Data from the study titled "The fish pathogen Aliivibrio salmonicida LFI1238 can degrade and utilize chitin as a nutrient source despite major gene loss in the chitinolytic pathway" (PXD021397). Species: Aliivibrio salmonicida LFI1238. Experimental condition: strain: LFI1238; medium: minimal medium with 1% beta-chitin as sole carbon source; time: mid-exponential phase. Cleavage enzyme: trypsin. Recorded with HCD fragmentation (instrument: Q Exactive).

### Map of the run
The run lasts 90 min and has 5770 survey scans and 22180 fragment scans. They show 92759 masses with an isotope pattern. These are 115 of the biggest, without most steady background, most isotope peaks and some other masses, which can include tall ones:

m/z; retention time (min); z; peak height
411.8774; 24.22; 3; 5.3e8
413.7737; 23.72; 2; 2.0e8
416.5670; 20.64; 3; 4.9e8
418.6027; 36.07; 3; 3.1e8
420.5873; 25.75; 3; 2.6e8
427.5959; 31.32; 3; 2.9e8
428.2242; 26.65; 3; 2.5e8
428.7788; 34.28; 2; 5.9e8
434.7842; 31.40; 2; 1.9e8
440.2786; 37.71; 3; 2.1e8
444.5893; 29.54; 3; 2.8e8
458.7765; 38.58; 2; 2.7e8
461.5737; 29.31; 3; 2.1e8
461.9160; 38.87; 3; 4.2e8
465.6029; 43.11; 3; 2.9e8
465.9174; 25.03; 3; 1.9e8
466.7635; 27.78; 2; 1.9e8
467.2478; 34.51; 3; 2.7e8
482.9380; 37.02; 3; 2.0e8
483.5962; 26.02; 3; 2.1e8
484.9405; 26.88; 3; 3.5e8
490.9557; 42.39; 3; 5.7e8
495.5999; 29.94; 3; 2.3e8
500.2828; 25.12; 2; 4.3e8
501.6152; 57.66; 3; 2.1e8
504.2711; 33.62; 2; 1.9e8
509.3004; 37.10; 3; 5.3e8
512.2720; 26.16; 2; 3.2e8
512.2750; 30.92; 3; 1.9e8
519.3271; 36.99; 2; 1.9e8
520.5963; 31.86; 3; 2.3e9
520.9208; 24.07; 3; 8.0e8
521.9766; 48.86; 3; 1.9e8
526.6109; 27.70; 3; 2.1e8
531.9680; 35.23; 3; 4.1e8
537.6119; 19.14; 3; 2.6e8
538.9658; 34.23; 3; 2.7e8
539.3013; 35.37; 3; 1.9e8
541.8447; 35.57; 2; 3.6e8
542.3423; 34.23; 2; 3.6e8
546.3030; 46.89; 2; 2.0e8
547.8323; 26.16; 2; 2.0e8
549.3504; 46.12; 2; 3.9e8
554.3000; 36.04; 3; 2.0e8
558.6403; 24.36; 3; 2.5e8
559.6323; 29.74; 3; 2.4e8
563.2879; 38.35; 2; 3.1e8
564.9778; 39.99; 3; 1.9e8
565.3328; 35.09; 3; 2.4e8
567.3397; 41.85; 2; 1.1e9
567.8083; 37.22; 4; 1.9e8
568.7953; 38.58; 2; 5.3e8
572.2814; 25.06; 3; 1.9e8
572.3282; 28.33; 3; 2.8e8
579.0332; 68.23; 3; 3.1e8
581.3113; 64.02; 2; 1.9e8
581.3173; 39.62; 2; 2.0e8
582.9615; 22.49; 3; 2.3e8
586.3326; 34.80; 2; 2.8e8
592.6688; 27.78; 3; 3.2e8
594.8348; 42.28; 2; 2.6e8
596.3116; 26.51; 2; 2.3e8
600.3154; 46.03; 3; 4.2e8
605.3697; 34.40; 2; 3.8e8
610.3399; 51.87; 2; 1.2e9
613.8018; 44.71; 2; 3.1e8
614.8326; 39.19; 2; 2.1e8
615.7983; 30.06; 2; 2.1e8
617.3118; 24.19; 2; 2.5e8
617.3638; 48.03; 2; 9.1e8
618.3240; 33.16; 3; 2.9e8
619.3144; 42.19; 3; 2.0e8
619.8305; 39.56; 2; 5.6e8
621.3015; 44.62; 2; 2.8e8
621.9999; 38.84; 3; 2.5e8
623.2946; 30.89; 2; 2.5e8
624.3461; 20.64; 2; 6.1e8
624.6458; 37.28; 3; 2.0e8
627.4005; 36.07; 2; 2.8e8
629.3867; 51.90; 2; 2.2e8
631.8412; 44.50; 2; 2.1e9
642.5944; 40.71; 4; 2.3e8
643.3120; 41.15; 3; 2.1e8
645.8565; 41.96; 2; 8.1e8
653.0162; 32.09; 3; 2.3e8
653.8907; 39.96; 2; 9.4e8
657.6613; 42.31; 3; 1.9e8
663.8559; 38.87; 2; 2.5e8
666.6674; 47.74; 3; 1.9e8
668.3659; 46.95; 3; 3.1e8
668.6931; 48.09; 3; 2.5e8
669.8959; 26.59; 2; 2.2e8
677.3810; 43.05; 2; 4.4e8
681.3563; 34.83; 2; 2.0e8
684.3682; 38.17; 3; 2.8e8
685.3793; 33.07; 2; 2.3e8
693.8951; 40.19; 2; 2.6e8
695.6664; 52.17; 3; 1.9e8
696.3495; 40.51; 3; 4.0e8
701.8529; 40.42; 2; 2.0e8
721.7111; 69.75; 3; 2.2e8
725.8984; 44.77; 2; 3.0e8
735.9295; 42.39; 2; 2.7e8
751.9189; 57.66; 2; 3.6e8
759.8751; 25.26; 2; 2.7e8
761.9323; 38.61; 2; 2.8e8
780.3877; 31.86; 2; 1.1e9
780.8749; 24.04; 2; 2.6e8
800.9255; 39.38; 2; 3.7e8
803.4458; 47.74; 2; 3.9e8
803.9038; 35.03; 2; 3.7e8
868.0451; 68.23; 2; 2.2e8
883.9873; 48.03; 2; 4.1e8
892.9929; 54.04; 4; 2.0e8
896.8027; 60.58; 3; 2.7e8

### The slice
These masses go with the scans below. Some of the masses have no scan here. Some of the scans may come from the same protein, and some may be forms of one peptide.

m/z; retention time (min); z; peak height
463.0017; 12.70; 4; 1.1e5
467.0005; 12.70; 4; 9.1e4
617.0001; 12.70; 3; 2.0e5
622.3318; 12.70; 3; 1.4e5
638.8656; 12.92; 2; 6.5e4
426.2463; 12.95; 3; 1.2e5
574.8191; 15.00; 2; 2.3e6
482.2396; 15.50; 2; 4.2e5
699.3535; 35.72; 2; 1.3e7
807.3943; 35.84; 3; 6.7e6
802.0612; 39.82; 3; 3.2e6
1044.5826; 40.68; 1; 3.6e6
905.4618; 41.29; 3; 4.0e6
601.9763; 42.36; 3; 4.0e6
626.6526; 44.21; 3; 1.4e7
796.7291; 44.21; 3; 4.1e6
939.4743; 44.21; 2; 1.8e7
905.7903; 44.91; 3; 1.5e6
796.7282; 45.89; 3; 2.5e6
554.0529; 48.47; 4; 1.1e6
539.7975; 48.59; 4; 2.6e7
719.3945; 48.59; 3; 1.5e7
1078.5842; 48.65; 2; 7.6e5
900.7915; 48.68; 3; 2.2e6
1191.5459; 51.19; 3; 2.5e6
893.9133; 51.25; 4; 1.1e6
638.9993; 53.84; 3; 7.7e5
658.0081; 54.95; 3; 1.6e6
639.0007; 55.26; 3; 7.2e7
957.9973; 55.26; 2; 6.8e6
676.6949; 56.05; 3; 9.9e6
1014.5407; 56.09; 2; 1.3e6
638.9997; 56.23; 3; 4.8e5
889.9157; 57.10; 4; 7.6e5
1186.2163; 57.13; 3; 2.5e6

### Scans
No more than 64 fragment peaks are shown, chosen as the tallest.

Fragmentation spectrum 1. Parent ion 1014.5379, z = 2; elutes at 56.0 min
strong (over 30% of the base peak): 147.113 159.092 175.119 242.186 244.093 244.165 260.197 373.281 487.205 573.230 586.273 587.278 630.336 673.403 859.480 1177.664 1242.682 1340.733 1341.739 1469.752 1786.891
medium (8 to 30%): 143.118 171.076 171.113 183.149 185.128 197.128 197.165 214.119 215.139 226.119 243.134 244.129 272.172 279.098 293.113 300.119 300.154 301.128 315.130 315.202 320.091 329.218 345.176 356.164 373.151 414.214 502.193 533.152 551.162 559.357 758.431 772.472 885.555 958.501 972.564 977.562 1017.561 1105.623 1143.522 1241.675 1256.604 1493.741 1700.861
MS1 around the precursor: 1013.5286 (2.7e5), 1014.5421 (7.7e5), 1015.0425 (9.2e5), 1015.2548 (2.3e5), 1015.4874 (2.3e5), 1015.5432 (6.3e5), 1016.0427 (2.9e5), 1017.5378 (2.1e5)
Best hit: IKSTEEYYELVNWLLK
Certainty: 99%
Source protein: Thiol:disulfide interchange protein (dsbA, B6ENZ4)
Fragment ions:
* 147.113 = y1+
* 159.092 = immonium W
* 242.186 = b2+
* 260.197 = y2+
* 329.218 = b3+
* 373.281 = y3+
* 414.214 = NWL internal
* 559.357 = y4+
* 673.403 = y5+
* 772.472 = y6+
* 885.555 = y7+
* 1143.522 = b9+
* 1177.664 = y9+
* 1256.604 = b10+
* 1340.733 = y10+
* 1341.739 = y10+ iso1
* 1786.891 = y14+

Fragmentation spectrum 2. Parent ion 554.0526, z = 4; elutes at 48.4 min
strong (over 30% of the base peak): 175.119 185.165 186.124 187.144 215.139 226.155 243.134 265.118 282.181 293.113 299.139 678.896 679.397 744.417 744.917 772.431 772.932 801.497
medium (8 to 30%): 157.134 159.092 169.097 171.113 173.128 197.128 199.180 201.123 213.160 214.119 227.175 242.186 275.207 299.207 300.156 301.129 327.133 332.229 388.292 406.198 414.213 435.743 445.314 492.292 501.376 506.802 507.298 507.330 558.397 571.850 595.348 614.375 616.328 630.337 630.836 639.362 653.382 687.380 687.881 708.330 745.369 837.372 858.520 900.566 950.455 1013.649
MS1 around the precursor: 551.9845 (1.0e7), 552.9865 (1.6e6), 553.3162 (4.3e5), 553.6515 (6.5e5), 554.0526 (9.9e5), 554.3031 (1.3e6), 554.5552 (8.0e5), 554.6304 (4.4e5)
Best hit: IK(cam)STEEYYELVNWLLKK
Certainty: 50%
Other contenders: (cam)-IKSTEEYYELVNWLLKK (30%)
Positional isomers that this scan does not fully resolve.
Source protein: Thiol:disulfide interchange protein (dsbA, B6ENZ4), if the peptide is right
Fragment ions for the first candidate:
* 159.092 = immonium W
* 275.207 = y2+
* 282.181 = b2-NH3+
* 299.207 = b2+
* 300.156 = b5-NH3++
* 388.292 = y3+
* 501.376 = y4+
* 507.330 = y8++
* 571.850 = y9++
* 616.328 = b5+
* 653.382 = y10++
* 745.369 = b6+
* 801.497 = y6+
* 900.566 = y7+
* 1013.649 = y8+

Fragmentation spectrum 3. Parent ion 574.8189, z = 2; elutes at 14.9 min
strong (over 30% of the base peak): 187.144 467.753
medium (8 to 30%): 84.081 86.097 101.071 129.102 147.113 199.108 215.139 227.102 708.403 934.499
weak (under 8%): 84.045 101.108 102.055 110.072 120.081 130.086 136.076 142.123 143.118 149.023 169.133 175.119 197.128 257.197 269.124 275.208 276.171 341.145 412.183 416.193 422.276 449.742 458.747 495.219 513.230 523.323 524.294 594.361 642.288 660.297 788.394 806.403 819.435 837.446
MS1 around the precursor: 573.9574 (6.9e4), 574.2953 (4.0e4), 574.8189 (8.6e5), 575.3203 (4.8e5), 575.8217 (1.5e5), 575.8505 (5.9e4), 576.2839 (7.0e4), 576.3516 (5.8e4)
Best hit: TLPENATFKK
Certainty: 99%
Source protein: Thiol:disulfide interchange protein (dsbA, B6ENZ4)
Fragment ions:
* 84.045 = immonium E-H2O
* 84.081 = immonium K-NH3
* 86.097 = immonium L/I
* 101.108 = immonium K
* 102.055 = immonium E
* 120.081 = immonium F
* 129.102 = y1-H2O+
* 130.086 = y1-NH3+
* 147.113 = y1+
* 187.144 = a2+
* 197.128 = b2-H2O+
* 199.108 = PE-CO internal
* 215.139 = b2+
* 227.102 = PE internal
* 257.197 = y2-H2O+
* 275.208 = y2+
* 276.171 = FK internal
* 341.145 = PEN internal
* 412.183 = PENA internal
* 422.276 = y3+
* 458.747 = y8-H2O++
* 467.753 = y8++
* 513.230 = PENAT internal
* 523.323 = y4+
* 524.294 = y9++
* 594.361 = y5+
* 660.297 = PENATF internal
* 708.403 = y6+
* 819.435 = y7-H2O+
* 837.446 = y7+
* 934.499 = y8+

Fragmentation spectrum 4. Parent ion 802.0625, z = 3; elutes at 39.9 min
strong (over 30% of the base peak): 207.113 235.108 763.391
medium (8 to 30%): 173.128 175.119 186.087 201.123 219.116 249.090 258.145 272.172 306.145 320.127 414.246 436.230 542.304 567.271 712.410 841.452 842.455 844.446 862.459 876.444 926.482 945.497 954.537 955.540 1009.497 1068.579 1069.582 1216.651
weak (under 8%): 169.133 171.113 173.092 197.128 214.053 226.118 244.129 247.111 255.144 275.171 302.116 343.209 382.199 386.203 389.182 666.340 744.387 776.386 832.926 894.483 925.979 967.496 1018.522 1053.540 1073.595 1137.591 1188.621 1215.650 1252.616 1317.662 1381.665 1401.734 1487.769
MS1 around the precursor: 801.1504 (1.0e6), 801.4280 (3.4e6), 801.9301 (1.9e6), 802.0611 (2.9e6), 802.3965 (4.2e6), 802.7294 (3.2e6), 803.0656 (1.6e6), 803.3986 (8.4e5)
Best hit: AYATM(ox)VSLGIEDKM(ox)VPVMFNR
Certainty: 99%
Source protein: Thiol:disulfide interchange protein (dsbA, B6ENZ4)
Fragment ions:
* 169.133 = VP-CO internal
* 171.113 = LG internal
* 173.092 = AT internal
* 175.119 = y1+
* 197.128 = VP internal
* 207.113 = a2+
* 219.116 = M(ox)V-CO internal
* 235.108 = b2+
* 244.129 = DK internal
* 247.111 = M(ox)V internal
* 249.090 = TM(ox) internal
* 302.116 = ATM(ox)-H2O internal
* 306.145 = b3+
* 320.127 = ATM(ox) internal
* 382.199 = y6++
* 389.182 = b4-H2O+
* 436.230 = y3+
* 567.271 = y4+
* 666.340 = y5+
* 744.387 = y13-CH4SO++
* 763.391 = y6+
* 776.386 = y13++
* 832.926 = y14++
* 844.446 = y15-CH4SO++
* 862.459 = y7+
* 876.444 = y15++
* 925.979 = y16++
* 926.482 = y16++ iso1
* 945.497 = y8-CH4SO+
* 1009.497 = y8+
* 1073.595 = y9-CH4SO+
* 1137.591 = y9+
* 1188.621 = y10-CH4SO+
* 1252.616 = y10+
* 1317.662 = y11-CH4SO+
* 1381.665 = y11+
* 1487.769 = y13-CH4SO+
Probable second peptide in the scan: SLGQFNLEGIQAAPR [z=2] - b2+ 201.123, b3+ 258.145, y2+ 272.172, y3+ 343.209, b4+ 386.203, y4+ 414.246, y5+ 542.304, y7+ 712.410, y8+ 841.452, y9+ 954.537, y10+ 1068.579, y11+ 1215.650

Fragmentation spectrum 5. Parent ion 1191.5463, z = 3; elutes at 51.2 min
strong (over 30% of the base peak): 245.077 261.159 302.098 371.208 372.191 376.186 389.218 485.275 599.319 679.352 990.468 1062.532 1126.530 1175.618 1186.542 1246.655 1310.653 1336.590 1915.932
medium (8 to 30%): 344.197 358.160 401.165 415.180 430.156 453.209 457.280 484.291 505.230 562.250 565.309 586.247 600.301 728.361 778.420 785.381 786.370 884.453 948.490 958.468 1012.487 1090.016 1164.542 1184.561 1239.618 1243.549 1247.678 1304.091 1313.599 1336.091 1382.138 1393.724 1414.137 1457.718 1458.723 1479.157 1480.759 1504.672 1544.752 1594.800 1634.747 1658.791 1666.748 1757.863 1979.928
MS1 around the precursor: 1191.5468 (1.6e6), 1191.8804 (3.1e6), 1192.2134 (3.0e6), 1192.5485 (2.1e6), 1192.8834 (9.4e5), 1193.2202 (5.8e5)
Best hit: QIFLDEGVNADEFDGTYNSFAINSM(ox)VNRFDK
Certainty: 99%
Source protein: Thiol:disulfide interchange protein (dsbA, B6ENZ4)
Fragment ions:
* 245.077 = DE internal
* 261.159 = IF internal
* 302.098 = DEG internal
* 358.160 = LDE internal
* 371.208 = b3-H2O+
* 372.191 = b3-NH3+
* 376.186 = FLD internal
* 389.218 = b3+
* 401.165 = DEGV internal
* 415.180 = LDEG internal
* 430.156 = NADE internal
* 484.291 = b4-H2O+
* 485.275 = b4-NH3+
* 505.230 = FLDE internal
* 565.309 = y4+
* 599.319 = b5-H2O+
* 600.301 = b5-NH3+
* 679.352 = y5+
* 728.361 = b6-H2O+
* 778.420 = y6+
* 785.381 = b7-H2O+
* 786.370 = b7-NH3+
* 884.453 = b8-H2O+
* 948.490 = y8-CH4SO+
* 958.468 = y17-CH4SO++
* 990.468 = y17++
* 1012.487 = y8+
* 1062.532 = y9-CH4SO+
* 1126.530 = y9+
* 1175.618 = y10-CH4SO+
* 1184.561 = b11-H2O+
* 1239.618 = y10+
* 1243.549 = y21++
* 1246.655 = y11-CH4SO+
* 1304.091 = y23-CH4SO++
* 1310.653 = y11+
* 1313.599 = b12-H2O+
* 1336.091 = y23++
* 1336.590 = y23++ iso1
* 1382.138 = y25-CH4SO++
* 1393.724 = y12-CH4SO+
* 1414.137 = y25++
* 1457.718 = y12+
* 1458.723 = y12+ iso1
* 1480.759 = y13-CH4SO+
* 1544.752 = y13+
* 1594.800 = y14-CH4SO+
* 1658.791 = y14+
* 1757.863 = y15-CH4SO+
* 1915.932 = y17-CH4SO+
* 1979.928 = y17+

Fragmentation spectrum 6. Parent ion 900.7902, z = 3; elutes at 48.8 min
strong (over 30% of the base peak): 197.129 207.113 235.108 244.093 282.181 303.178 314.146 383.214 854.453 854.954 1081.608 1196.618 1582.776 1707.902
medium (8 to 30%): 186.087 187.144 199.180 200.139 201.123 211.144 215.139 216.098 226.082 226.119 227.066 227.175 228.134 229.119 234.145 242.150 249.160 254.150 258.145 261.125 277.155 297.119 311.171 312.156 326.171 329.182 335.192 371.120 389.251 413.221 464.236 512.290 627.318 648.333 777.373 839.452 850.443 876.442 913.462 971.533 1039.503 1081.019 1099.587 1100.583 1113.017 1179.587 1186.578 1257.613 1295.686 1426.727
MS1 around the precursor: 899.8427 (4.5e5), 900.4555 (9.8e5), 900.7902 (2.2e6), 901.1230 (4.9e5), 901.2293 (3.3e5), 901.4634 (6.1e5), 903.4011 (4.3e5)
Best hit: SFQDSGLTGVPALMVN(deam)NKYLVETSK with an M+1 precursor
Certainty: 55%
Other contenders: SFQDSGLTGVPALMVNN(deam)KYLVETSK with an M+1 precursor (15%)
Source protein: Thiol:disulfide interchange protein (dsbA, B6ENZ4), if the peptide is right
Fragment ions for the first candidate:
* 207.113 = a2+
* 234.145 = y2+
* 235.108 = b2+
* 254.150 = GVP internal
* 258.145 = SGL internal
* 282.181 = PAL internal
* 329.182 = GLTG internal
* 335.192 = y3+
* 413.221 = PALM internal
* 464.236 = y4+
* 512.290 = PALMV internal
* 627.318 = PALMVN(deam) internal
* 839.452 = y7+
* 854.453 = y15++
* 854.954 = y15++ iso1
* 1179.587 = y10-NH3+
* 1196.618 = y10+
* 1295.686 = y11+
* 1426.727 = y12+
* 1707.902 = y15+

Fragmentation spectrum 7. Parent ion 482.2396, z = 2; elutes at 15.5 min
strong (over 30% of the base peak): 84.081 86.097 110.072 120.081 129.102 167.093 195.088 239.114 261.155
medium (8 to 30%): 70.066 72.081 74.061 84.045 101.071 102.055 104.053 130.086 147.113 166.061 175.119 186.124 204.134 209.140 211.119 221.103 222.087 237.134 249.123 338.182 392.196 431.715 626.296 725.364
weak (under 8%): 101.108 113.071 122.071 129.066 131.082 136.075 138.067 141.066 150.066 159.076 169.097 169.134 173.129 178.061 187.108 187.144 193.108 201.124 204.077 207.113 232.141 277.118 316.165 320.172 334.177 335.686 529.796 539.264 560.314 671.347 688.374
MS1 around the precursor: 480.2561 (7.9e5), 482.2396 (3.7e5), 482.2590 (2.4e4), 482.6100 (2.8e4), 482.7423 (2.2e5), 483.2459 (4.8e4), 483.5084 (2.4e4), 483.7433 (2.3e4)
Best hit: THVSFMGGK
Certainty: 99%
Source protein: Thiol:disulfide interchange protein (dsbA, B6ENZ4)
Fragment ions:
* 72.081 = immonium V
* 74.061 = a1+
* 84.081 = immonium K-NH3
* 101.108 = immonium K
* 104.053 = immonium M
* 110.072 = immonium H
* 120.081 = immonium F
* 129.102 = y1-H2O+
* 130.086 = y1-NH3+
* 147.113 = y1+
* 186.124 = y2-H2O+
* 187.108 = y2-NH3+
* 204.134 = y2+
* 209.140 = HV-CO internal
* 211.119 = a2+
* 221.103 = b2-H2O+
* 237.134 = HV internal
* 239.114 = b2+
* 261.155 = y3+
* 316.165 = VSF-H2O internal
* 320.172 = b3-H2O+
* 334.177 = VSF internal
* 338.182 = b3+
* 392.196 = y4+
* 431.715 = y8++
* 539.264 = y5+
* 626.296 = y6+
* 725.364 = y7+

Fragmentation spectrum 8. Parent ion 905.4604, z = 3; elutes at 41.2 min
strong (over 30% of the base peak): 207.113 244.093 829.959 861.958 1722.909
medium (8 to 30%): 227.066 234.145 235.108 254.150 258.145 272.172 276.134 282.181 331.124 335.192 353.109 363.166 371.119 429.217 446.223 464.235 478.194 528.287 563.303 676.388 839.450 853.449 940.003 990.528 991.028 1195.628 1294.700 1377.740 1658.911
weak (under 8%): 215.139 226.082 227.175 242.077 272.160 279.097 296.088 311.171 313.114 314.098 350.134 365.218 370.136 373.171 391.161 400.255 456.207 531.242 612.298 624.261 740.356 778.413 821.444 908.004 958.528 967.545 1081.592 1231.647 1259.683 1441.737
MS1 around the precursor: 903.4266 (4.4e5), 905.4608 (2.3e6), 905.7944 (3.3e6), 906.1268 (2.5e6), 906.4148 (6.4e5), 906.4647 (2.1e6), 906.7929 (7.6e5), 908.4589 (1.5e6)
Best hit: SFQDSGLTGVPALM(ox)VNNKYLVETSK
Certainty: 99%
Source protein: Thiol:disulfide interchange protein (dsbA, B6ENZ4)
Fragment ions:
* 207.113 = a2+
* 215.139 = LT internal
* 234.145 = y2+
* 235.108 = b2+
* 244.093 = QD internal
* 254.150 = GVP internal
* 258.145 = SGL internal
* 272.160 = GLT internal
* 276.134 = FQ internal
* 282.181 = PAL internal
* 313.114 = QDS-H2O internal
* 331.124 = QDS internal
* 335.192 = y3+
* 363.166 = b3+
* 373.171 = DSGL internal
* 391.161 = FQD internal
* 429.217 = PALM(ox) internal
* 446.223 = y4-H2O+
* 464.235 = y4+
* 478.194 = b4+
* 528.287 = PALM(ox)V internal
* 563.303 = y5+
* 676.388 = y6+
* 821.444 = y7-H2O+
* 829.959 = y15-CH4SO++
* 839.450 = y7+
* 853.449 = y15-NH3++
* 861.958 = y15++
* 908.004 = y17-CH4SO++
* 940.003 = y17++
* 958.528 = y18-CH4SO++
* 967.545 = y8+
* 990.528 = y18++
* 991.028 = y18++ iso1
* 1081.592 = y9+
* 1195.628 = y10+
* 1294.700 = y11+
* 1377.740 = y12-CH4SO+
* 1441.737 = y12+
* 1658.911 = y15-CH4SO+
* 1722.909 = y15+

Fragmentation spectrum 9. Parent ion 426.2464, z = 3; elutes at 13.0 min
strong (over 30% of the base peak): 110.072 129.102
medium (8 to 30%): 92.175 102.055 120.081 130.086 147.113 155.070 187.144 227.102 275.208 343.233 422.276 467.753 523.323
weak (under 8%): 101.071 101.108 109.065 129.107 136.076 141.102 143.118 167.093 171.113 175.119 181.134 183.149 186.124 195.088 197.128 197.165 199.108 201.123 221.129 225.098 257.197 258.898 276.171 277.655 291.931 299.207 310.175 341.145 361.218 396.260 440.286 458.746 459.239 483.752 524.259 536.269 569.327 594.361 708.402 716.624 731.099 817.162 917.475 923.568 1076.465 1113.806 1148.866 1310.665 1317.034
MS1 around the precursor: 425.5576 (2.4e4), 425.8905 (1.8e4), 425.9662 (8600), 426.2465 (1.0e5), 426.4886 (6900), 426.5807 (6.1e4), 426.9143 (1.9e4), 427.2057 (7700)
Compared with scan 3, the neutral mass is about 128.09 Da heavier. Shared peaks include that scan's y1+, y2+, y3+, y4+, y5+, y6+ and y8++. Shifted by that mass: scan 3's b2+ to 343.233 (b3+ here).
Best hit: KTLPENATFKK
Certainty: 99%
Source protein: Thiol:disulfide interchange protein (dsbA, B6ENZ4)
Fragment ions:
* 101.108 = a1+
* 102.055 = immonium E
* 120.081 = immonium F
* 129.102 = y1-H2O+
* 130.086 = y1-NH3+
* 147.113 = y1+
* 257.197 = y2-H2O+
* 275.208 = y2+
* 341.145 = PEN internal
* 343.233 = b3+
* 422.276 = y3+
* 440.286 = b4+
* 458.746 = y8-H2O++
* 459.239 = y8-NH3++
* 467.753 = y8++
* 523.323 = y4+
* 569.327 = b5+
* 594.361 = y5+
* 708.402 = y6+
* 917.475 = y8-NH3+

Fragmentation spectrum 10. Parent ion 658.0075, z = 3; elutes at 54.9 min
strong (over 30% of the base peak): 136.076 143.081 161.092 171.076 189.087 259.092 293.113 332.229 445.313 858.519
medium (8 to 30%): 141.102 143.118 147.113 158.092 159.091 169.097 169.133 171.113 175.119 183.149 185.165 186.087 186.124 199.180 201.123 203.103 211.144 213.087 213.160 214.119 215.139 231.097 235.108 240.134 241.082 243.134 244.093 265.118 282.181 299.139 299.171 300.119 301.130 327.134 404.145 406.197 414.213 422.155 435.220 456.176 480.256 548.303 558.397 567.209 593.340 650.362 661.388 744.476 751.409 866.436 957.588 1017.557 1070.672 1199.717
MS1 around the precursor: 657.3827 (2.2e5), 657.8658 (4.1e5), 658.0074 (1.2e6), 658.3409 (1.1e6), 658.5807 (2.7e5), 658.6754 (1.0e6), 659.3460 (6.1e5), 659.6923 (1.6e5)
Best hit: STEEYYELVNWLLK(cam)K
Certainty: 85%
Source protein: Thiol:disulfide interchange protein (dsbA, B6ENZ4)
Fragment ions:
* 136.076 = immonium Y
* 147.113 = y1+
* 159.091 = immonium W
* 161.092 = a2+
* 171.076 = b2-H2O+
* 189.087 = b2+
* 300.119 = b3-H2O+
* 332.229 = y2+
* 404.145 = EEY-H2O internal
* 406.197 = YEL internal
* 414.213 = NWL internal
* 422.155 = EEY internal
* 445.313 = y3+
* 456.176 = EYY internal
* 558.397 = y4+
* 744.476 = y5+
* 858.519 = y6+
* 957.588 = y7+
* 1070.672 = y8+
* 1199.717 = y9+

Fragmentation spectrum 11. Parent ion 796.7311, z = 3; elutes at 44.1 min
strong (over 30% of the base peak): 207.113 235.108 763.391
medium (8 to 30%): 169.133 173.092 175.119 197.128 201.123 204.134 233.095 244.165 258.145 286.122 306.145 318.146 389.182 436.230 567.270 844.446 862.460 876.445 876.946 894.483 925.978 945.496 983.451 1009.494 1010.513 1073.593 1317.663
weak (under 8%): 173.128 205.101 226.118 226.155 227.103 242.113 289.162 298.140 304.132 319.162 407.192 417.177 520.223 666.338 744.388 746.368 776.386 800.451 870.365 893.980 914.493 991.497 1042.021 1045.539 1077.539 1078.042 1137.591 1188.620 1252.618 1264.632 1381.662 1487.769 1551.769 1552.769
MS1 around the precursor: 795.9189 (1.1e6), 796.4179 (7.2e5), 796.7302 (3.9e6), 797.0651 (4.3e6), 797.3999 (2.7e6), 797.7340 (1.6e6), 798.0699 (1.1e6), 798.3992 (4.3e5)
Relative to scan 4, the neutral mass is about 15.99 Da lighter. The peaks in common include that scan's y7+, y8+, y9+, y10+, y11+, y13++, y15++ and y16++.
Best hit: AYATMVSLGIEDKM(ox)VPVMFNR
Certainty: 99%
Source protein: Thiol:disulfide interchange protein (dsbA, B6ENZ4)
Fragment ions:
* 169.133 = VP-CO internal
* 173.092 = AT internal
* 173.128 = SL-CO internal
* 175.119 = y1+
* 197.128 = VP internal
* 201.123 = SL internal
* 205.101 = TM-CO internal
* 207.113 = a2+
* 233.095 = TM internal
* 235.108 = b2+
* 258.145 = SLG internal
* 286.122 = ATM-H2O internal
* 289.162 = y2+
* 304.132 = ATM internal
* 306.145 = b3+
* 318.146 = MVS internal
* 389.182 = b4-H2O+
* 407.192 = b4+
* 436.230 = y3+
* 520.223 = b5-H2O+
* 567.270 = y4+
* 666.338 = y5+
* 744.388 = y13-CH4SO++
* 746.368 = y6-NH3+
* 763.391 = y6+
* 776.386 = y13++
* 844.446 = y15-CH4SO++
* 862.460 = y7+
* 876.445 = y15++
* 876.946 = y15++ iso1
* 893.980 = y16-CH4SO++
* 894.483 = y16-CH4SO++ iso1
* 925.978 = y16++
* 945.496 = y8-CH4SO+
* 991.497 = y17++
* 1009.494 = y8+
* 1042.021 = y18++
* 1045.539 = y19-CH4SO++
* 1073.593 = y9-CH4SO+
* 1077.539 = y19++
* 1078.042 = y19++ iso1
* 1137.591 = y9+
* 1188.620 = y10-CH4SO+
* 1252.618 = y10+
* 1317.663 = y11-CH4SO+
* 1381.662 = y11+
* 1487.769 = y13-CH4SO+
* 1551.769 = y13+
* 1552.769 = y13+ iso1

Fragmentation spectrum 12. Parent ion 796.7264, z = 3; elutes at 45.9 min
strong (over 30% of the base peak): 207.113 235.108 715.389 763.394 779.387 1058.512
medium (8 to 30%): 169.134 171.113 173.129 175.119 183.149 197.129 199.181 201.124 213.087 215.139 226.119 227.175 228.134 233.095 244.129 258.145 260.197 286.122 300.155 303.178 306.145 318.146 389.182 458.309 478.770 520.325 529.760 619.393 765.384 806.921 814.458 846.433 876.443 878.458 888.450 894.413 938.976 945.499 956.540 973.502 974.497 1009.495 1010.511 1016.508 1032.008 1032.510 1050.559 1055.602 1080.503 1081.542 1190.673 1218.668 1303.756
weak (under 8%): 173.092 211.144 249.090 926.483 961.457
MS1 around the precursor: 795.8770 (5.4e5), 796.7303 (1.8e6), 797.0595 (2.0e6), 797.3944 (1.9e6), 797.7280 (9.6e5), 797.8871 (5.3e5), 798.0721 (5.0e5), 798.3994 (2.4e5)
Same precursor as scan 11, but 2 min later. A modification may sit on another residue here, which would move the fragments between the two sites. Recurring here: scan 11's b2+, b3+, y1+, y8+ and y15++.
Best hit: AYATMVSLGIEDKMVPVM(ox)FNR
Certainty: 85%
Source protein: Thiol:disulfide interchange protein (dsbA, B6ENZ4)
Fragment ions:
* 175.119 = y1+
* 207.113 = a2+
* 235.108 = b2+
* 258.145 = SLG internal
* 300.155 = GIE internal
* 306.145 = b3+
* 318.146 = MVS internal
* 389.182 = b4-H2O+
* 715.389 = y6-CH4SO+
* 779.387 = y6+
* 814.458 = y7-CH4SO+
* 876.443 = y15++
* 878.458 = y7+
* 945.499 = y8-CH4SO+
* 1009.495 = y8+
Probable second peptide in the scan: YRLPQLNAVYIPDGTDDALVR [z=3] - y4+ 458.309, y8+ 846.433, y9+ 961.457, b9+ 1055.602, y10+ 1058.512, b10+ 1218.668

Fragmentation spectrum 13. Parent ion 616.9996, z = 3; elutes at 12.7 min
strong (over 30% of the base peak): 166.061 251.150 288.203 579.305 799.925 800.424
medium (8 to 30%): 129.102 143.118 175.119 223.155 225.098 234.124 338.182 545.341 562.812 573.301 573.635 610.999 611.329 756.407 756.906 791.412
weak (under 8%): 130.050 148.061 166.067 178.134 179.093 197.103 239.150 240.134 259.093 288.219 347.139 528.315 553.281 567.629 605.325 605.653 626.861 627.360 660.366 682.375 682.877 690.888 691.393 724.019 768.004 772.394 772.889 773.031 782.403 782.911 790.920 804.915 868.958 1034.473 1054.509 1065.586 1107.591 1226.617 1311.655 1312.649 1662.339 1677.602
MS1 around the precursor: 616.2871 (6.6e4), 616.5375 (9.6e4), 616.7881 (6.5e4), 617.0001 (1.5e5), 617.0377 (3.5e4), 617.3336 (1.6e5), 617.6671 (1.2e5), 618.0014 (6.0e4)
Best hit: IHSMQKPPRNDKELR
Certainty: 99%
Source protein: Thiol:disulfide interchange protein (dsbA, B6ENZ4)
Fragment ions:
* 175.119 = y1+
* 197.103 = HS-CO internal
* 223.155 = a2+
* 225.098 = HS internal
* 251.150 = b2+
* 288.203 = y2+
* 338.182 = b3+
* 347.139 = SMQ internal
* 528.315 = y4-NH3+
* 545.341 = y4+
* 562.812 = y9++
* 579.305 = y14+++
* 610.999 = p-H2O+++
* 611.329 = p-NH3+++
* 626.861 = y10++
* 627.360 = y10++ iso1
* 660.366 = y5+
* 682.375 = y11-NH3++
* 682.877 = y11-NH3++ iso1
* 690.888 = y11++
* 691.393 = y11++ iso1
* 756.407 = y12++
* 756.906 = y12++ iso1
* 772.394 = b13-H2O++
* 772.889 = b13-NH3++
* 790.920 = y13-H2O++
* 791.412 = y13-NH3++
* 799.925 = y13++
* 800.424 = y13++ iso1
* 1107.591 = y9-NH3+

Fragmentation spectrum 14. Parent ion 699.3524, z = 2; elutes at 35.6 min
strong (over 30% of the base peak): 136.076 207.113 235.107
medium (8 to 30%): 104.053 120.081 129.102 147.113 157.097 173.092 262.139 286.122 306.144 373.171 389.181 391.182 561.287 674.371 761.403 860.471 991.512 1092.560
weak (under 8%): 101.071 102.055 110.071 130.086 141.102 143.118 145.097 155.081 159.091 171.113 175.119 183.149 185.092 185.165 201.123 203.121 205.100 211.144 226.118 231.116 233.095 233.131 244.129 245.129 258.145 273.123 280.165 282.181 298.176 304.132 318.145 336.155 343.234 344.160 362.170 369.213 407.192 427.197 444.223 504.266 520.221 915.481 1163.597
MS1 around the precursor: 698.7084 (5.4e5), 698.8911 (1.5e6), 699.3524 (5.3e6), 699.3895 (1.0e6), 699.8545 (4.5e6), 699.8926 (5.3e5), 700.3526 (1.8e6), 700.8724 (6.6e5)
Compared with scan 11, this peptide measures about 990.48 Da lighter. The peaks in common include that scan's b2+, b3+ and b4+. Moved by the same mass: that scan's y9+ to 147.113 (y1+ here), y10+ to 262.139 (y2+ here), y11+ to 391.182 (y3+ here), y13+ to 561.287 (y5+ here).
Best hit: AYATMVSLGIEDK
Certainty: 99%
Source protein: Thiol:disulfide interchange protein (dsbA, B6ENZ4)
Fragment ions:
* 102.055 = immonium E
* 104.053 = immonium M
* 129.102 = y1-H2O+
* 130.086 = y1-NH3+
* 136.076 = immonium Y
* 143.118 = LG-CO internal
* 145.097 = AT-CO internal
* 147.113 = y1+
* 155.081 = AT-H2O internal
* 171.113 = LG internal
* 173.092 = AT internal
* 201.123 = SL internal
* 203.121 = MV-CO internal
* 205.100 = TM-CO internal
* 207.113 = a2+
* 231.116 = MV internal
* 233.095 = TM internal
* 235.107 = b2+
* 244.129 = y2-H2O+
* 258.145 = SLG internal
* 262.139 = y2+
* 286.122 = ATM-H2O internal
* 304.132 = ATM internal
* 306.144 = b3+
* 318.145 = YAT-H2O internal
* 336.155 = YAT internal
* 373.171 = y3-H2O+
* 389.181 = b4-H2O+
* 391.182 = y3+
* 407.192 = b4+
* 504.266 = y4+
* 520.221 = b5-H2O+
* 561.287 = y5+
* 674.371 = y6+
* 761.403 = y7+
* 860.471 = y8+
* 991.512 = y9+
* 1092.560 = y10+
* 1163.597 = y11+

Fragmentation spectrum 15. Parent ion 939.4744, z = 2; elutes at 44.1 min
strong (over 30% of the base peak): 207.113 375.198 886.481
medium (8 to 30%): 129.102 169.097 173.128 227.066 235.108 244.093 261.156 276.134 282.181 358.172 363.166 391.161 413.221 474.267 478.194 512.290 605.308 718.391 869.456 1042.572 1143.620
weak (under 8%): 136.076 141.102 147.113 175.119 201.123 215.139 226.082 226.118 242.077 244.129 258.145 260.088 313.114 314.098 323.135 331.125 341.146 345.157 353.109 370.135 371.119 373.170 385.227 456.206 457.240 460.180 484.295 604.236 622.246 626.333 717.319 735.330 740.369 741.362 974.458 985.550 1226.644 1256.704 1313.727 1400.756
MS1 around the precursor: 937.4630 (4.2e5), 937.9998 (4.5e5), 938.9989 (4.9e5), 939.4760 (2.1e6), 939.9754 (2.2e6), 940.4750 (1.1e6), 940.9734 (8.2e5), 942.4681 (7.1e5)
Relative to scan 8, the neutral mass is about 836.43 Da lighter. Shared peaks include scan 8's b2+, b3+ and b4+. Shifted by that mass: scan 8's y12+ to 605.308 (y5+ here), y15+ to 886.481 (y8+ here).
Best hit: SFQDSGLTGVPALMVNNK
Certainty: 99%
Source protein: Thiol:disulfide interchange protein (dsbA, B6ENZ4)
Fragment ions:
* 129.102 = y1-H2O+
* 141.102 = PA-CO internal
* 147.113 = y1+
* 169.097 = PA internal
* 207.113 = a2+
* 215.139 = LT internal
* 235.108 = b2+
* 242.077 = DSG-H2O internal
* 244.093 = QD internal
* 244.129 = y2-NH3+
* 258.145 = SGL internal
* 260.088 = DSG internal
* 261.156 = y2+
* 276.134 = FQ internal
* 282.181 = PAL internal
* 313.114 = QDS-H2O internal
* 331.125 = QDS internal
* 345.157 = b3-H2O+
* 358.172 = y3-NH3+
* 363.166 = b3+
* 373.170 = DSGL internal
* 375.198 = y3+
* 391.161 = FQD internal
* 413.221 = PALM internal
* 457.240 = y4-NH3+
* 460.180 = b4-H2O+
* 474.267 = y4+
* 478.194 = b4+
* 512.290 = PALMV internal
* 604.236 = b6-H2O+
* 605.308 = y5+
* 622.246 = b6+
* 626.333 = PALMVN internal
* 717.319 = b7-H2O+
* 718.391 = y6+
* 735.330 = b7+
* 869.456 = y8-NH3+
* 886.481 = y8+
* 974.458 = b10-H2O+
* 985.550 = y9+
* 1042.572 = y10+
* 1143.620 = y11+
* 1256.704 = y12+
* 1313.727 = y13+
* 1400.756 = y14+

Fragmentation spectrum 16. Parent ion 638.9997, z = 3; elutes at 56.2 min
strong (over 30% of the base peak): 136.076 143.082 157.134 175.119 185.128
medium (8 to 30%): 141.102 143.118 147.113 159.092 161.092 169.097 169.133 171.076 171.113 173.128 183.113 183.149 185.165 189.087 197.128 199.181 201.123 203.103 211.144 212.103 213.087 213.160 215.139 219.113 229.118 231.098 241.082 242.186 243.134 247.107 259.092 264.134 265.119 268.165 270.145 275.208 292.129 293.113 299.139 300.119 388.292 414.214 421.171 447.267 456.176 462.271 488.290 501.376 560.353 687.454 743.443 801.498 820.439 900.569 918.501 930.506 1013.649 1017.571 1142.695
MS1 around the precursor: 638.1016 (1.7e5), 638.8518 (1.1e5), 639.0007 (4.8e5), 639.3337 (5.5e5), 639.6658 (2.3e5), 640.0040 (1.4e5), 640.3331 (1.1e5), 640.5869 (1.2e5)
Compared with scan 10, this peptide measures about 57.02 Da lighter. The peaks in common include scan 10's b2+ and y1+. Shifted by that mass: scan 10's y2+ to 275.208, y3+ to 388.292, y4+ to 501.376, y5+ to 687.454, y6+ to 801.498.
Best hit: STEEYYELVNWLLKK
Certainty: 99%
Source protein: Thiol:disulfide interchange protein (dsbA, B6ENZ4)
Fragment ions:
* 136.076 = immonium Y
* 147.113 = y1+
* 159.092 = immonium W
* 161.092 = a2+
* 171.076 = b2-H2O+
* 189.087 = b2+
* 275.208 = y2+
* 300.119 = b3-H2O+
* 388.292 = y3+
* 414.214 = NWL internal
* 456.176 = EYY internal
* 501.376 = y4+
* 687.454 = y5+
* 801.498 = y6+
* 900.569 = y7+
* 1013.649 = y8+
* 1142.695 = y9+

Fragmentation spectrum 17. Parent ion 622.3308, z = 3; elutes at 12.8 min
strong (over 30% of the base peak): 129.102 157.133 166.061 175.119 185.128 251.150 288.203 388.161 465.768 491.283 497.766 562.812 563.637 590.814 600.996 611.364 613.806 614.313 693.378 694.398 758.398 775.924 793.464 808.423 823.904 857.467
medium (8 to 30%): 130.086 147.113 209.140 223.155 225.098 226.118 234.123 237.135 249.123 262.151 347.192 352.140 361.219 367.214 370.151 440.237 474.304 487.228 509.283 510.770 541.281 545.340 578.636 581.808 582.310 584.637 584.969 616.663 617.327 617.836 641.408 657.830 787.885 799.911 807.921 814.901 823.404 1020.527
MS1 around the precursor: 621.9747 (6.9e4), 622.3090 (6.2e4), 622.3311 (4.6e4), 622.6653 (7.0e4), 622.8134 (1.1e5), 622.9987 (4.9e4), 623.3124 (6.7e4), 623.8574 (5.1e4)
Compared with scan 13, this peptide measures about 15.99 Da heavier. The peaks in common include that scan's b2+, y1+, y2+, y4+ and y9++. Moved by the same mass, divided by the ion's charge: that scan's y13++ to 807.921, y14+++ to 584.637.
Best hit: IHSM(ox)QKPPRNDKELR
Certainty: 90%
Source protein: Thiol:disulfide interchange protein (dsbA, B6ENZ4)
Fragment ions:
* 175.119 = y1+
* 223.155 = a2+
* 251.150 = b2+
* 288.203 = y2+
* 545.340 = y4+
* 562.812 = y9++
* 584.637 = y14+++
* 584.969 = y14+++ iso1
* 600.996 = p-CH4SO+++
* 775.924 = y13-CH4SO++
* 807.921 = y13++
* 808.423 = y13++ iso1
Probable second peptide in the scan: YSHVM(ox)HLVSR [z=2] - y2+ 262.151, y3+ 361.219, b3+ 388.161, y4+ 474.304, b4+ 487.228, y5+ 611.364, y6+ 758.398, y7+ 857.467

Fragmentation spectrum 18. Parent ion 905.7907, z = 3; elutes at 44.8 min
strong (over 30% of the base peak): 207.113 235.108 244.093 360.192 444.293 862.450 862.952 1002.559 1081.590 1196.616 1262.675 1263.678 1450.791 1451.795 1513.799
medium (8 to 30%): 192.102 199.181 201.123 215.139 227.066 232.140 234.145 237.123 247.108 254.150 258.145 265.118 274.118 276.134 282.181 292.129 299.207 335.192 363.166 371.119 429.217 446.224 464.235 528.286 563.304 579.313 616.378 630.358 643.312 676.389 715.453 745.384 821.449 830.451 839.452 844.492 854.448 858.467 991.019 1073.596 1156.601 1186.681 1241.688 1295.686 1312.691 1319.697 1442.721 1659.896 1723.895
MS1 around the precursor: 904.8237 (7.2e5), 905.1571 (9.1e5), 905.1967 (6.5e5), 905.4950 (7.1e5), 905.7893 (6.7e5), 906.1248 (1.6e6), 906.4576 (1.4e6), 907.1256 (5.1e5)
Compared with scan 8, this peptide measures about 0.99 Da heavier. Recurring here: that scan's b3+, y2+, y3+, y4+, y5+, y6+, y7+ and y9+. Shifted by that mass, divided by the ion's charge: that scan's y10+ to 1196.616, y11+ to 1295.686, y12+ to 1442.721, y15+ to 1723.895, y15++ to 862.450.
Best hit: SFQDSGLTGVPALM(ox)VN(deam)NKYLVETSK
Certainty: 95%
Source protein: Thiol:disulfide interchange protein (dsbA, B6ENZ4)
Fragment ions:
* 207.113 = a2+
* 234.145 = y2+
* 235.108 = b2+
* 254.150 = GVP internal
* 258.145 = SGL internal
* 282.181 = PAL internal
* 335.192 = y3+
* 363.166 = b3+
* 429.217 = PALM(ox) internal
* 446.224 = y4-H2O+
* 464.235 = y4+
* 528.286 = PALM(ox)V internal
* 563.304 = y5+
* 643.312 = PALM(ox)VN(deam) internal
* 676.389 = y6+
* 830.451 = y15-CH4SO++
* 839.452 = y7+
* 862.450 = y15++
* 862.952 = y15++ iso1
* 991.019 = y18++
* 1081.590 = y9+
* 1196.616 = y10+
* 1295.686 = y11+
* 1442.721 = y12+
* 1659.896 = y15-CH4SO+
* 1723.895 = y15+

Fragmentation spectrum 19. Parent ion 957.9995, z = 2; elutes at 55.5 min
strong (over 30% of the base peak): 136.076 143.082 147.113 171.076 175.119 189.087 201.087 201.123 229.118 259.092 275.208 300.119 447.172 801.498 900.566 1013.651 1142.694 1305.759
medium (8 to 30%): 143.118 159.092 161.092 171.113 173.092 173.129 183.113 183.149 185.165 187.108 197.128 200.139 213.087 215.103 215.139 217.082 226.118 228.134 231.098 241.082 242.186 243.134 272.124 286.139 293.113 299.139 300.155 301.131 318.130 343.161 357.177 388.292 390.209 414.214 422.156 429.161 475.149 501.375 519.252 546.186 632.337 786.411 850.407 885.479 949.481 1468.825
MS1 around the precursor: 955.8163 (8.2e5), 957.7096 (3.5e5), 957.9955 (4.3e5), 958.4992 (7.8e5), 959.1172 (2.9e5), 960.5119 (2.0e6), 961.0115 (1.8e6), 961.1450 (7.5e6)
Same neutral mass as scan 16, at another charge. Shared peaks include scan 16's y1+, y2+, y3+, y4+, y6+, y7+, y8+ and y9+.
Best hit: STEEYYELVNWLLKK
Certainty: 99%
Source protein: Thiol:disulfide interchange protein (dsbA, B6ENZ4)
Fragment ions:
* 136.076 = immonium Y
* 147.113 = y1+
* 159.092 = immonium W
* 161.092 = a2+
* 171.076 = b2-H2O+
* 189.087 = b2+
* 213.087 = TE-H2O internal
* 215.139 = EL-CO internal
* 231.098 = TE internal
* 241.082 = EE-H2O internal
* 242.186 = LK internal
* 243.134 = EL internal
* 259.092 = EE internal
* 275.208 = y2+
* 293.113 = EY internal
* 300.119 = b3-H2O+
* 301.131 = NW internal
* 318.130 = b3+
* 388.292 = y3+
* 414.214 = NWL internal
* 422.156 = EEY internal
* 429.161 = b4-H2O+
* 447.172 = b4+
* 501.375 = y4+
* 801.498 = y6+
* 900.566 = y7+
* 949.481 = p-NH3++
* 1013.651 = y8+
* 1142.694 = y9+
* 1305.759 = y10+
* 1468.825 = y11+

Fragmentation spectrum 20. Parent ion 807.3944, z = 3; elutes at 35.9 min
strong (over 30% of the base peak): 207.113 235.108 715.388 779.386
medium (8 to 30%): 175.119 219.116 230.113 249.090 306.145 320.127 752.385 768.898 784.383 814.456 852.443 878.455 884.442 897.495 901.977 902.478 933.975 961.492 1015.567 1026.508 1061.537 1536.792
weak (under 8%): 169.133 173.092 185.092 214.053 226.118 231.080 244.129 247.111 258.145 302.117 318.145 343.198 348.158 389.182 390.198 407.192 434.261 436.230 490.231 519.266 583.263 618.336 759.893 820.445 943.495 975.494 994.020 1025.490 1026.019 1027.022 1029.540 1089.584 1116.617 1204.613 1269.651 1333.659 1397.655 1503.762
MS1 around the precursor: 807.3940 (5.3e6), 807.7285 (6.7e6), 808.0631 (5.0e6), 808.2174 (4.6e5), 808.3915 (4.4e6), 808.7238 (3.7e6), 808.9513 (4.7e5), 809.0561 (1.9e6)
Best hit: AYATMVSLGIEDKM(diox)VPVM(ox)FNR
Certainty: 50%
Other contenders: AYATM(ox)VSLGIEDKMVPVM(diox)FNR (20%); AYATM(ox)VSLGIEDKM(diox)VPVMFNR (20%)
Positional isomers that this scan does not fully resolve.
Source protein: Thiol:disulfide interchange protein (dsbA, B6ENZ4)
Fragment ions for the first candidate:
* 175.119 = y1+
* 207.113 = a2+
* 235.108 = b2+
* 258.145 = SLG internal
* 306.145 = b3+
* 318.145 = MVS internal
* 389.182 = b4-H2O+
* 390.198 = y6++
* 407.192 = b4+
* 436.230 = y3+
* 519.266 = y4-CH4SO+
* 583.263 = y4+
* 618.336 = y5-CH4SO+
* 715.388 = y6-CH4SO+
* 779.386 = y6+
* 814.456 = y7-CH4SO+
* 878.455 = y7+

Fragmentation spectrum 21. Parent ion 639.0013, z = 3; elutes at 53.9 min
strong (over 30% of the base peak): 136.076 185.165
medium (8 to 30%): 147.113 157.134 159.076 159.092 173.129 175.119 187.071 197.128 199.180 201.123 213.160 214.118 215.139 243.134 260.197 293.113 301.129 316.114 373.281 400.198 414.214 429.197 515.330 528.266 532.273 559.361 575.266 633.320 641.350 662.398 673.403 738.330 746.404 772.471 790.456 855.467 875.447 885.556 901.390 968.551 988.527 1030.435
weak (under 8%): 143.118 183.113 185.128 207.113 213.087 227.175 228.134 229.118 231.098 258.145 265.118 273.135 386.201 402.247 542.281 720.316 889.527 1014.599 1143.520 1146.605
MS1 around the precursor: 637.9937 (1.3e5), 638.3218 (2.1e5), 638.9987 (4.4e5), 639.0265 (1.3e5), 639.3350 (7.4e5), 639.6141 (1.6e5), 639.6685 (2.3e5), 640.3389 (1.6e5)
Against scan 1, the neutral mass is about 113.08 Da lighter. The peaks in common include scan 1's y1+, y2+, y3+, y4+, y5+, y6+ and y7+. Shifted by that mass: that scan's b9+ to 1030.435 (b8+ here), b10+ to 1143.520 (b9+ here).
Best hit: KSTEEYYELVNWLLK
Certainty: 99%
Source protein: Thiol:disulfide interchange protein (dsbA, B6ENZ4)
Fragment ions:
* 136.076 = immonium Y
* 147.113 = y1+
* 185.165 = LV-CO internal
* 199.180 = LL-CO internal
* 213.087 = TE-H2O internal
* 213.160 = LV internal
* 214.118 = VN internal
* 215.139 = EL-CO internal
* 227.175 = LL internal
* 231.098 = TE internal
* 243.134 = EL internal
* 260.197 = y2+
* 265.118 = EY-CO internal
* 273.135 = NW-CO internal
* 293.113 = EY internal
* 301.129 = NW internal
* 373.281 = y3+
* 400.198 = VNW internal
* 414.214 = NWL internal
* 429.197 = b4-NH3+
* 559.361 = y4+
* 575.266 = b5+
* 633.320 = p-NH3+++
* 673.403 = y5+
* 720.316 = b6-H2O+
* 738.330 = b6+
* 772.471 = y6+
* 885.556 = y7+
* 901.390 = b7+
* 1014.599 = y8+
* 1030.435 = b8+
* 1143.520 = b9+

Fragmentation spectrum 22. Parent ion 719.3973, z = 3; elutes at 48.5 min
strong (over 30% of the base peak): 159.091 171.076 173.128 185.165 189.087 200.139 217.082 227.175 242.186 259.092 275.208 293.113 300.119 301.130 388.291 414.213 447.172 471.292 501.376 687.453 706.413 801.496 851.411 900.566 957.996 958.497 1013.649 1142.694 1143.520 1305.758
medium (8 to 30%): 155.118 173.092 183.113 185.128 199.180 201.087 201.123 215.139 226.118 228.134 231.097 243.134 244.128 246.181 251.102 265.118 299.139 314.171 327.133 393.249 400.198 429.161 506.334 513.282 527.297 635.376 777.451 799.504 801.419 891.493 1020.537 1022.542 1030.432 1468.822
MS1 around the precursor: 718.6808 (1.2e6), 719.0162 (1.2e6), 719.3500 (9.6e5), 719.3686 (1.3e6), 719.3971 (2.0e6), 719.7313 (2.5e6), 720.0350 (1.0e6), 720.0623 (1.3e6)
Compared with scan 1, this peptide measures about 128.11 Da heavier. The peaks in common include scan 1's b2+ and b9+. Shifted by that mass: that scan's y4+ to 687.453 (y5+ here), y5+ to 801.496 (y6+ here), y6+ to 900.566 (y7+ here), y7+ to 1013.649 (y8+ here), y9+ to 1305.758 (y10+ here).
Best hit: IKSTEEYYELVNWLLKK
Certainty: 90%
Source protein: Thiol:disulfide interchange protein (dsbA, B6ENZ4)
Fragment ions:
* 159.091 = immonium W
* 242.186 = b2+
* 275.208 = y2+
* 388.291 = y3+
* 400.198 = VNW internal
* 414.213 = NWL internal
* 447.172 = STEE internal
* 501.376 = y4+
* 513.282 = LVNW internal
* 527.297 = NWLL internal
* 687.453 = y5+
* 801.496 = y6+
* 851.411 = b7+
* 900.566 = y7+
* 957.996 = y15++
* 958.497 = y15++ iso1
* 1013.649 = y8+
* 1142.694 = y9+
* 1143.520 = b9+
* 1305.758 = y10+
* 1468.822 = y11+

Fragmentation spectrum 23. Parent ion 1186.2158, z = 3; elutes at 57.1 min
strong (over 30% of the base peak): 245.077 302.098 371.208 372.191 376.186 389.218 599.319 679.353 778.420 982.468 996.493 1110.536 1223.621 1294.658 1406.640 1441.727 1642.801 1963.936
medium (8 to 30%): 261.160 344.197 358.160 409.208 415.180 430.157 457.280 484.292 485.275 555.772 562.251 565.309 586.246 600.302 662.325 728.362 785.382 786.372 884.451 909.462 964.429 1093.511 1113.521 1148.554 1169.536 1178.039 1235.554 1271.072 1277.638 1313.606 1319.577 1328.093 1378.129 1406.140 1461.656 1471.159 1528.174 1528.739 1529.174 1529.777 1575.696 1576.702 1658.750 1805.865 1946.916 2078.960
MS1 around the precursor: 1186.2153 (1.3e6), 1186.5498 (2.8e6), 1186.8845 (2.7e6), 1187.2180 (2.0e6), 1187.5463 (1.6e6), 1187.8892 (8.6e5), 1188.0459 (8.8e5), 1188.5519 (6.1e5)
Compared with scan 5, this peptide measures about 15.99 Da lighter. The peaks in common include that scan's b3+, y4+, y5+ and y6+. Moved by the same mass: scan 5's y8+ to 996.493, y9+ to 1110.536, y10+ to 1223.621, y11+ to 1294.658, y12+ to 1441.727.
Best hit: QIFLDEGVNADEFDGTYNSFAINSMVNRFDK
Certainty: 99%
Source protein: Thiol:disulfide interchange protein (dsbA, B6ENZ4)
Fragment ions:
* 245.077 = DE internal
* 261.160 = IF internal
* 302.098 = DEG internal
* 358.160 = LDE internal
* 371.208 = b3-H2O+
* 372.191 = b3-NH3+
* 376.186 = FLD internal
* 389.218 = b3+
* 409.208 = y3+
* 415.180 = LDEG internal
* 430.157 = NADE internal
* 484.292 = b4-H2O+
* 485.275 = b4-NH3+
* 555.772 = y9++
* 565.309 = y4+
* 599.319 = b5-H2O+
* 600.302 = b5-NH3+
* 662.325 = y5-NH3+
* 679.353 = y5+
* 728.362 = b6-H2O+
* 778.420 = y6+
* 785.382 = b7-H2O+
* 786.372 = b7-NH3+
* 884.451 = b8-H2O+
* 909.462 = y7+
* 982.468 = y17++
* 996.493 = y8+
* 1093.511 = y9-NH3+
* 1110.536 = y9+
* 1113.521 = y19++
* 1169.536 = y20-NH3++
* 1178.039 = y20++
* 1223.621 = y10+
* 1235.554 = y21++
* 1271.072 = y22++
* 1277.638 = y11-NH3+
* 1294.658 = y11+
* 1313.606 = b12-H2O+
* 1319.577 = y23-NH3++
* 1328.093 = y23++
* 1406.140 = y25++
* 1406.640 = y25++ iso1
* 1441.727 = y12+
* 1461.656 = b13-NH3+
* 1528.174 = y27++
* 1575.696 = b14-H2O+
* 1576.702 = b14-H2O+ iso1
* 1642.801 = y14+
* 1805.865 = y15+
* 1946.916 = y17-NH3+
* 1963.936 = y17+
* 2078.960 = y18+

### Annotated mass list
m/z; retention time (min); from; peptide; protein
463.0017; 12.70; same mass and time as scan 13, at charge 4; IHSMQKPPRNDKELR; dsbA
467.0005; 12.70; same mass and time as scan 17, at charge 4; IHSM(ox)QKPPRNDKELR; dsbA
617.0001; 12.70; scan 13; IHSMQKPPRNDKELR; dsbA
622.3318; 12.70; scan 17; IHSM(ox)QKPPRNDKELR; dsbA
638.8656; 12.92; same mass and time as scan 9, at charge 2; KTLPENATFKK; dsbA
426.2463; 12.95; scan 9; KTLPENATFKK; dsbA
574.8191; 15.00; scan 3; TLPENATFKK; dsbA
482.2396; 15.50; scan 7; THVSFMGGK; dsbA
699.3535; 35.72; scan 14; AYATMVSLGIEDK; dsbA
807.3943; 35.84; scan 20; AYATMVSLGIEDKM(diox)VPVM(ox)FNR (site uncertain); dsbA
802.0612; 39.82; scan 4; AYATM(ox)VSLGIEDKM(ox)VPVMFNR; dsbA
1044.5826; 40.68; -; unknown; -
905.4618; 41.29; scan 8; SFQDSGLTGVPALM(ox)VNNKYLVETSK; dsbA
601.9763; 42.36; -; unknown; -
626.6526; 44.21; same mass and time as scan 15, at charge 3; SFQDSGLTGVPALMVNNK; dsbA
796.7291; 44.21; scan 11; AYATMVSLGIEDKM(ox)VPVMFNR; dsbA
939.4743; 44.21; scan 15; SFQDSGLTGVPALMVNNK; dsbA
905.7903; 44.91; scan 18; SFQDSGLTGVPALM(ox)VN(deam)NKYLVETSK; dsbA
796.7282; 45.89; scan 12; AYATMVSLGIEDKMVPVM(ox)FNR; dsbA
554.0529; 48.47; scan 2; IK(cam)STEEYYELVNWLLKK (uncertain); dsbA, if the peptide is right
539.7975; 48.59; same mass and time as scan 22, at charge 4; IKSTEEYYELVNWLLKK; dsbA
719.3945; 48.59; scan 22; IKSTEEYYELVNWLLKK; dsbA
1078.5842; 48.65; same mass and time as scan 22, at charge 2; IKSTEEYYELVNWLLKK; dsbA
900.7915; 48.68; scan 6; SFQDSGLTGVPALMVN(deam)NKYLVETSK with an M+1 precursor (uncertain); dsbA, if the peptide is right
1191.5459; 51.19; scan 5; QIFLDEGVNADEFDGTYNSFAINSM(ox)VNRFDK; dsbA
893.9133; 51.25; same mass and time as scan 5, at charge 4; QIFLDEGVNADEFDGTYNSFAINSM(ox)VNRFDK; dsbA
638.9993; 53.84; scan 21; KSTEEYYELVNWLLK; dsbA
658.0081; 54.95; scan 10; STEEYYELVNWLLK(cam)K; dsbA
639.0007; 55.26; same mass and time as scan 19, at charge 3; STEEYYELVNWLLKK; dsbA
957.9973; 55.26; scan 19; STEEYYELVNWLLKK; dsbA
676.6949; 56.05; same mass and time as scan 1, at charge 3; IKSTEEYYELVNWLLK; dsbA
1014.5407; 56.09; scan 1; IKSTEEYYELVNWLLK; dsbA
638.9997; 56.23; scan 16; STEEYYELVNWLLKK; dsbA
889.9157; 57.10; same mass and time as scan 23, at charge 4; QIFLDEGVNADEFDGTYNSFAINSMVNRFDK; dsbA
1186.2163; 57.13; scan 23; QIFLDEGVNADEFDGTYNSFAINSMVNRFDK; dsbA

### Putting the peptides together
- Scans 1, 3, 4, 5, 7, 8, 9, 10, 11, 12, 13, 14, 15, 16, 17, 18, 19, 20, 21, 22 and 23: 13 peptides of Thiol:disulfide interchange protein (dsbA, B6ENZ4). These scans cover residues 72-91 and 99-207 of its 207 residues. Scans 2 and 6 may belong here too.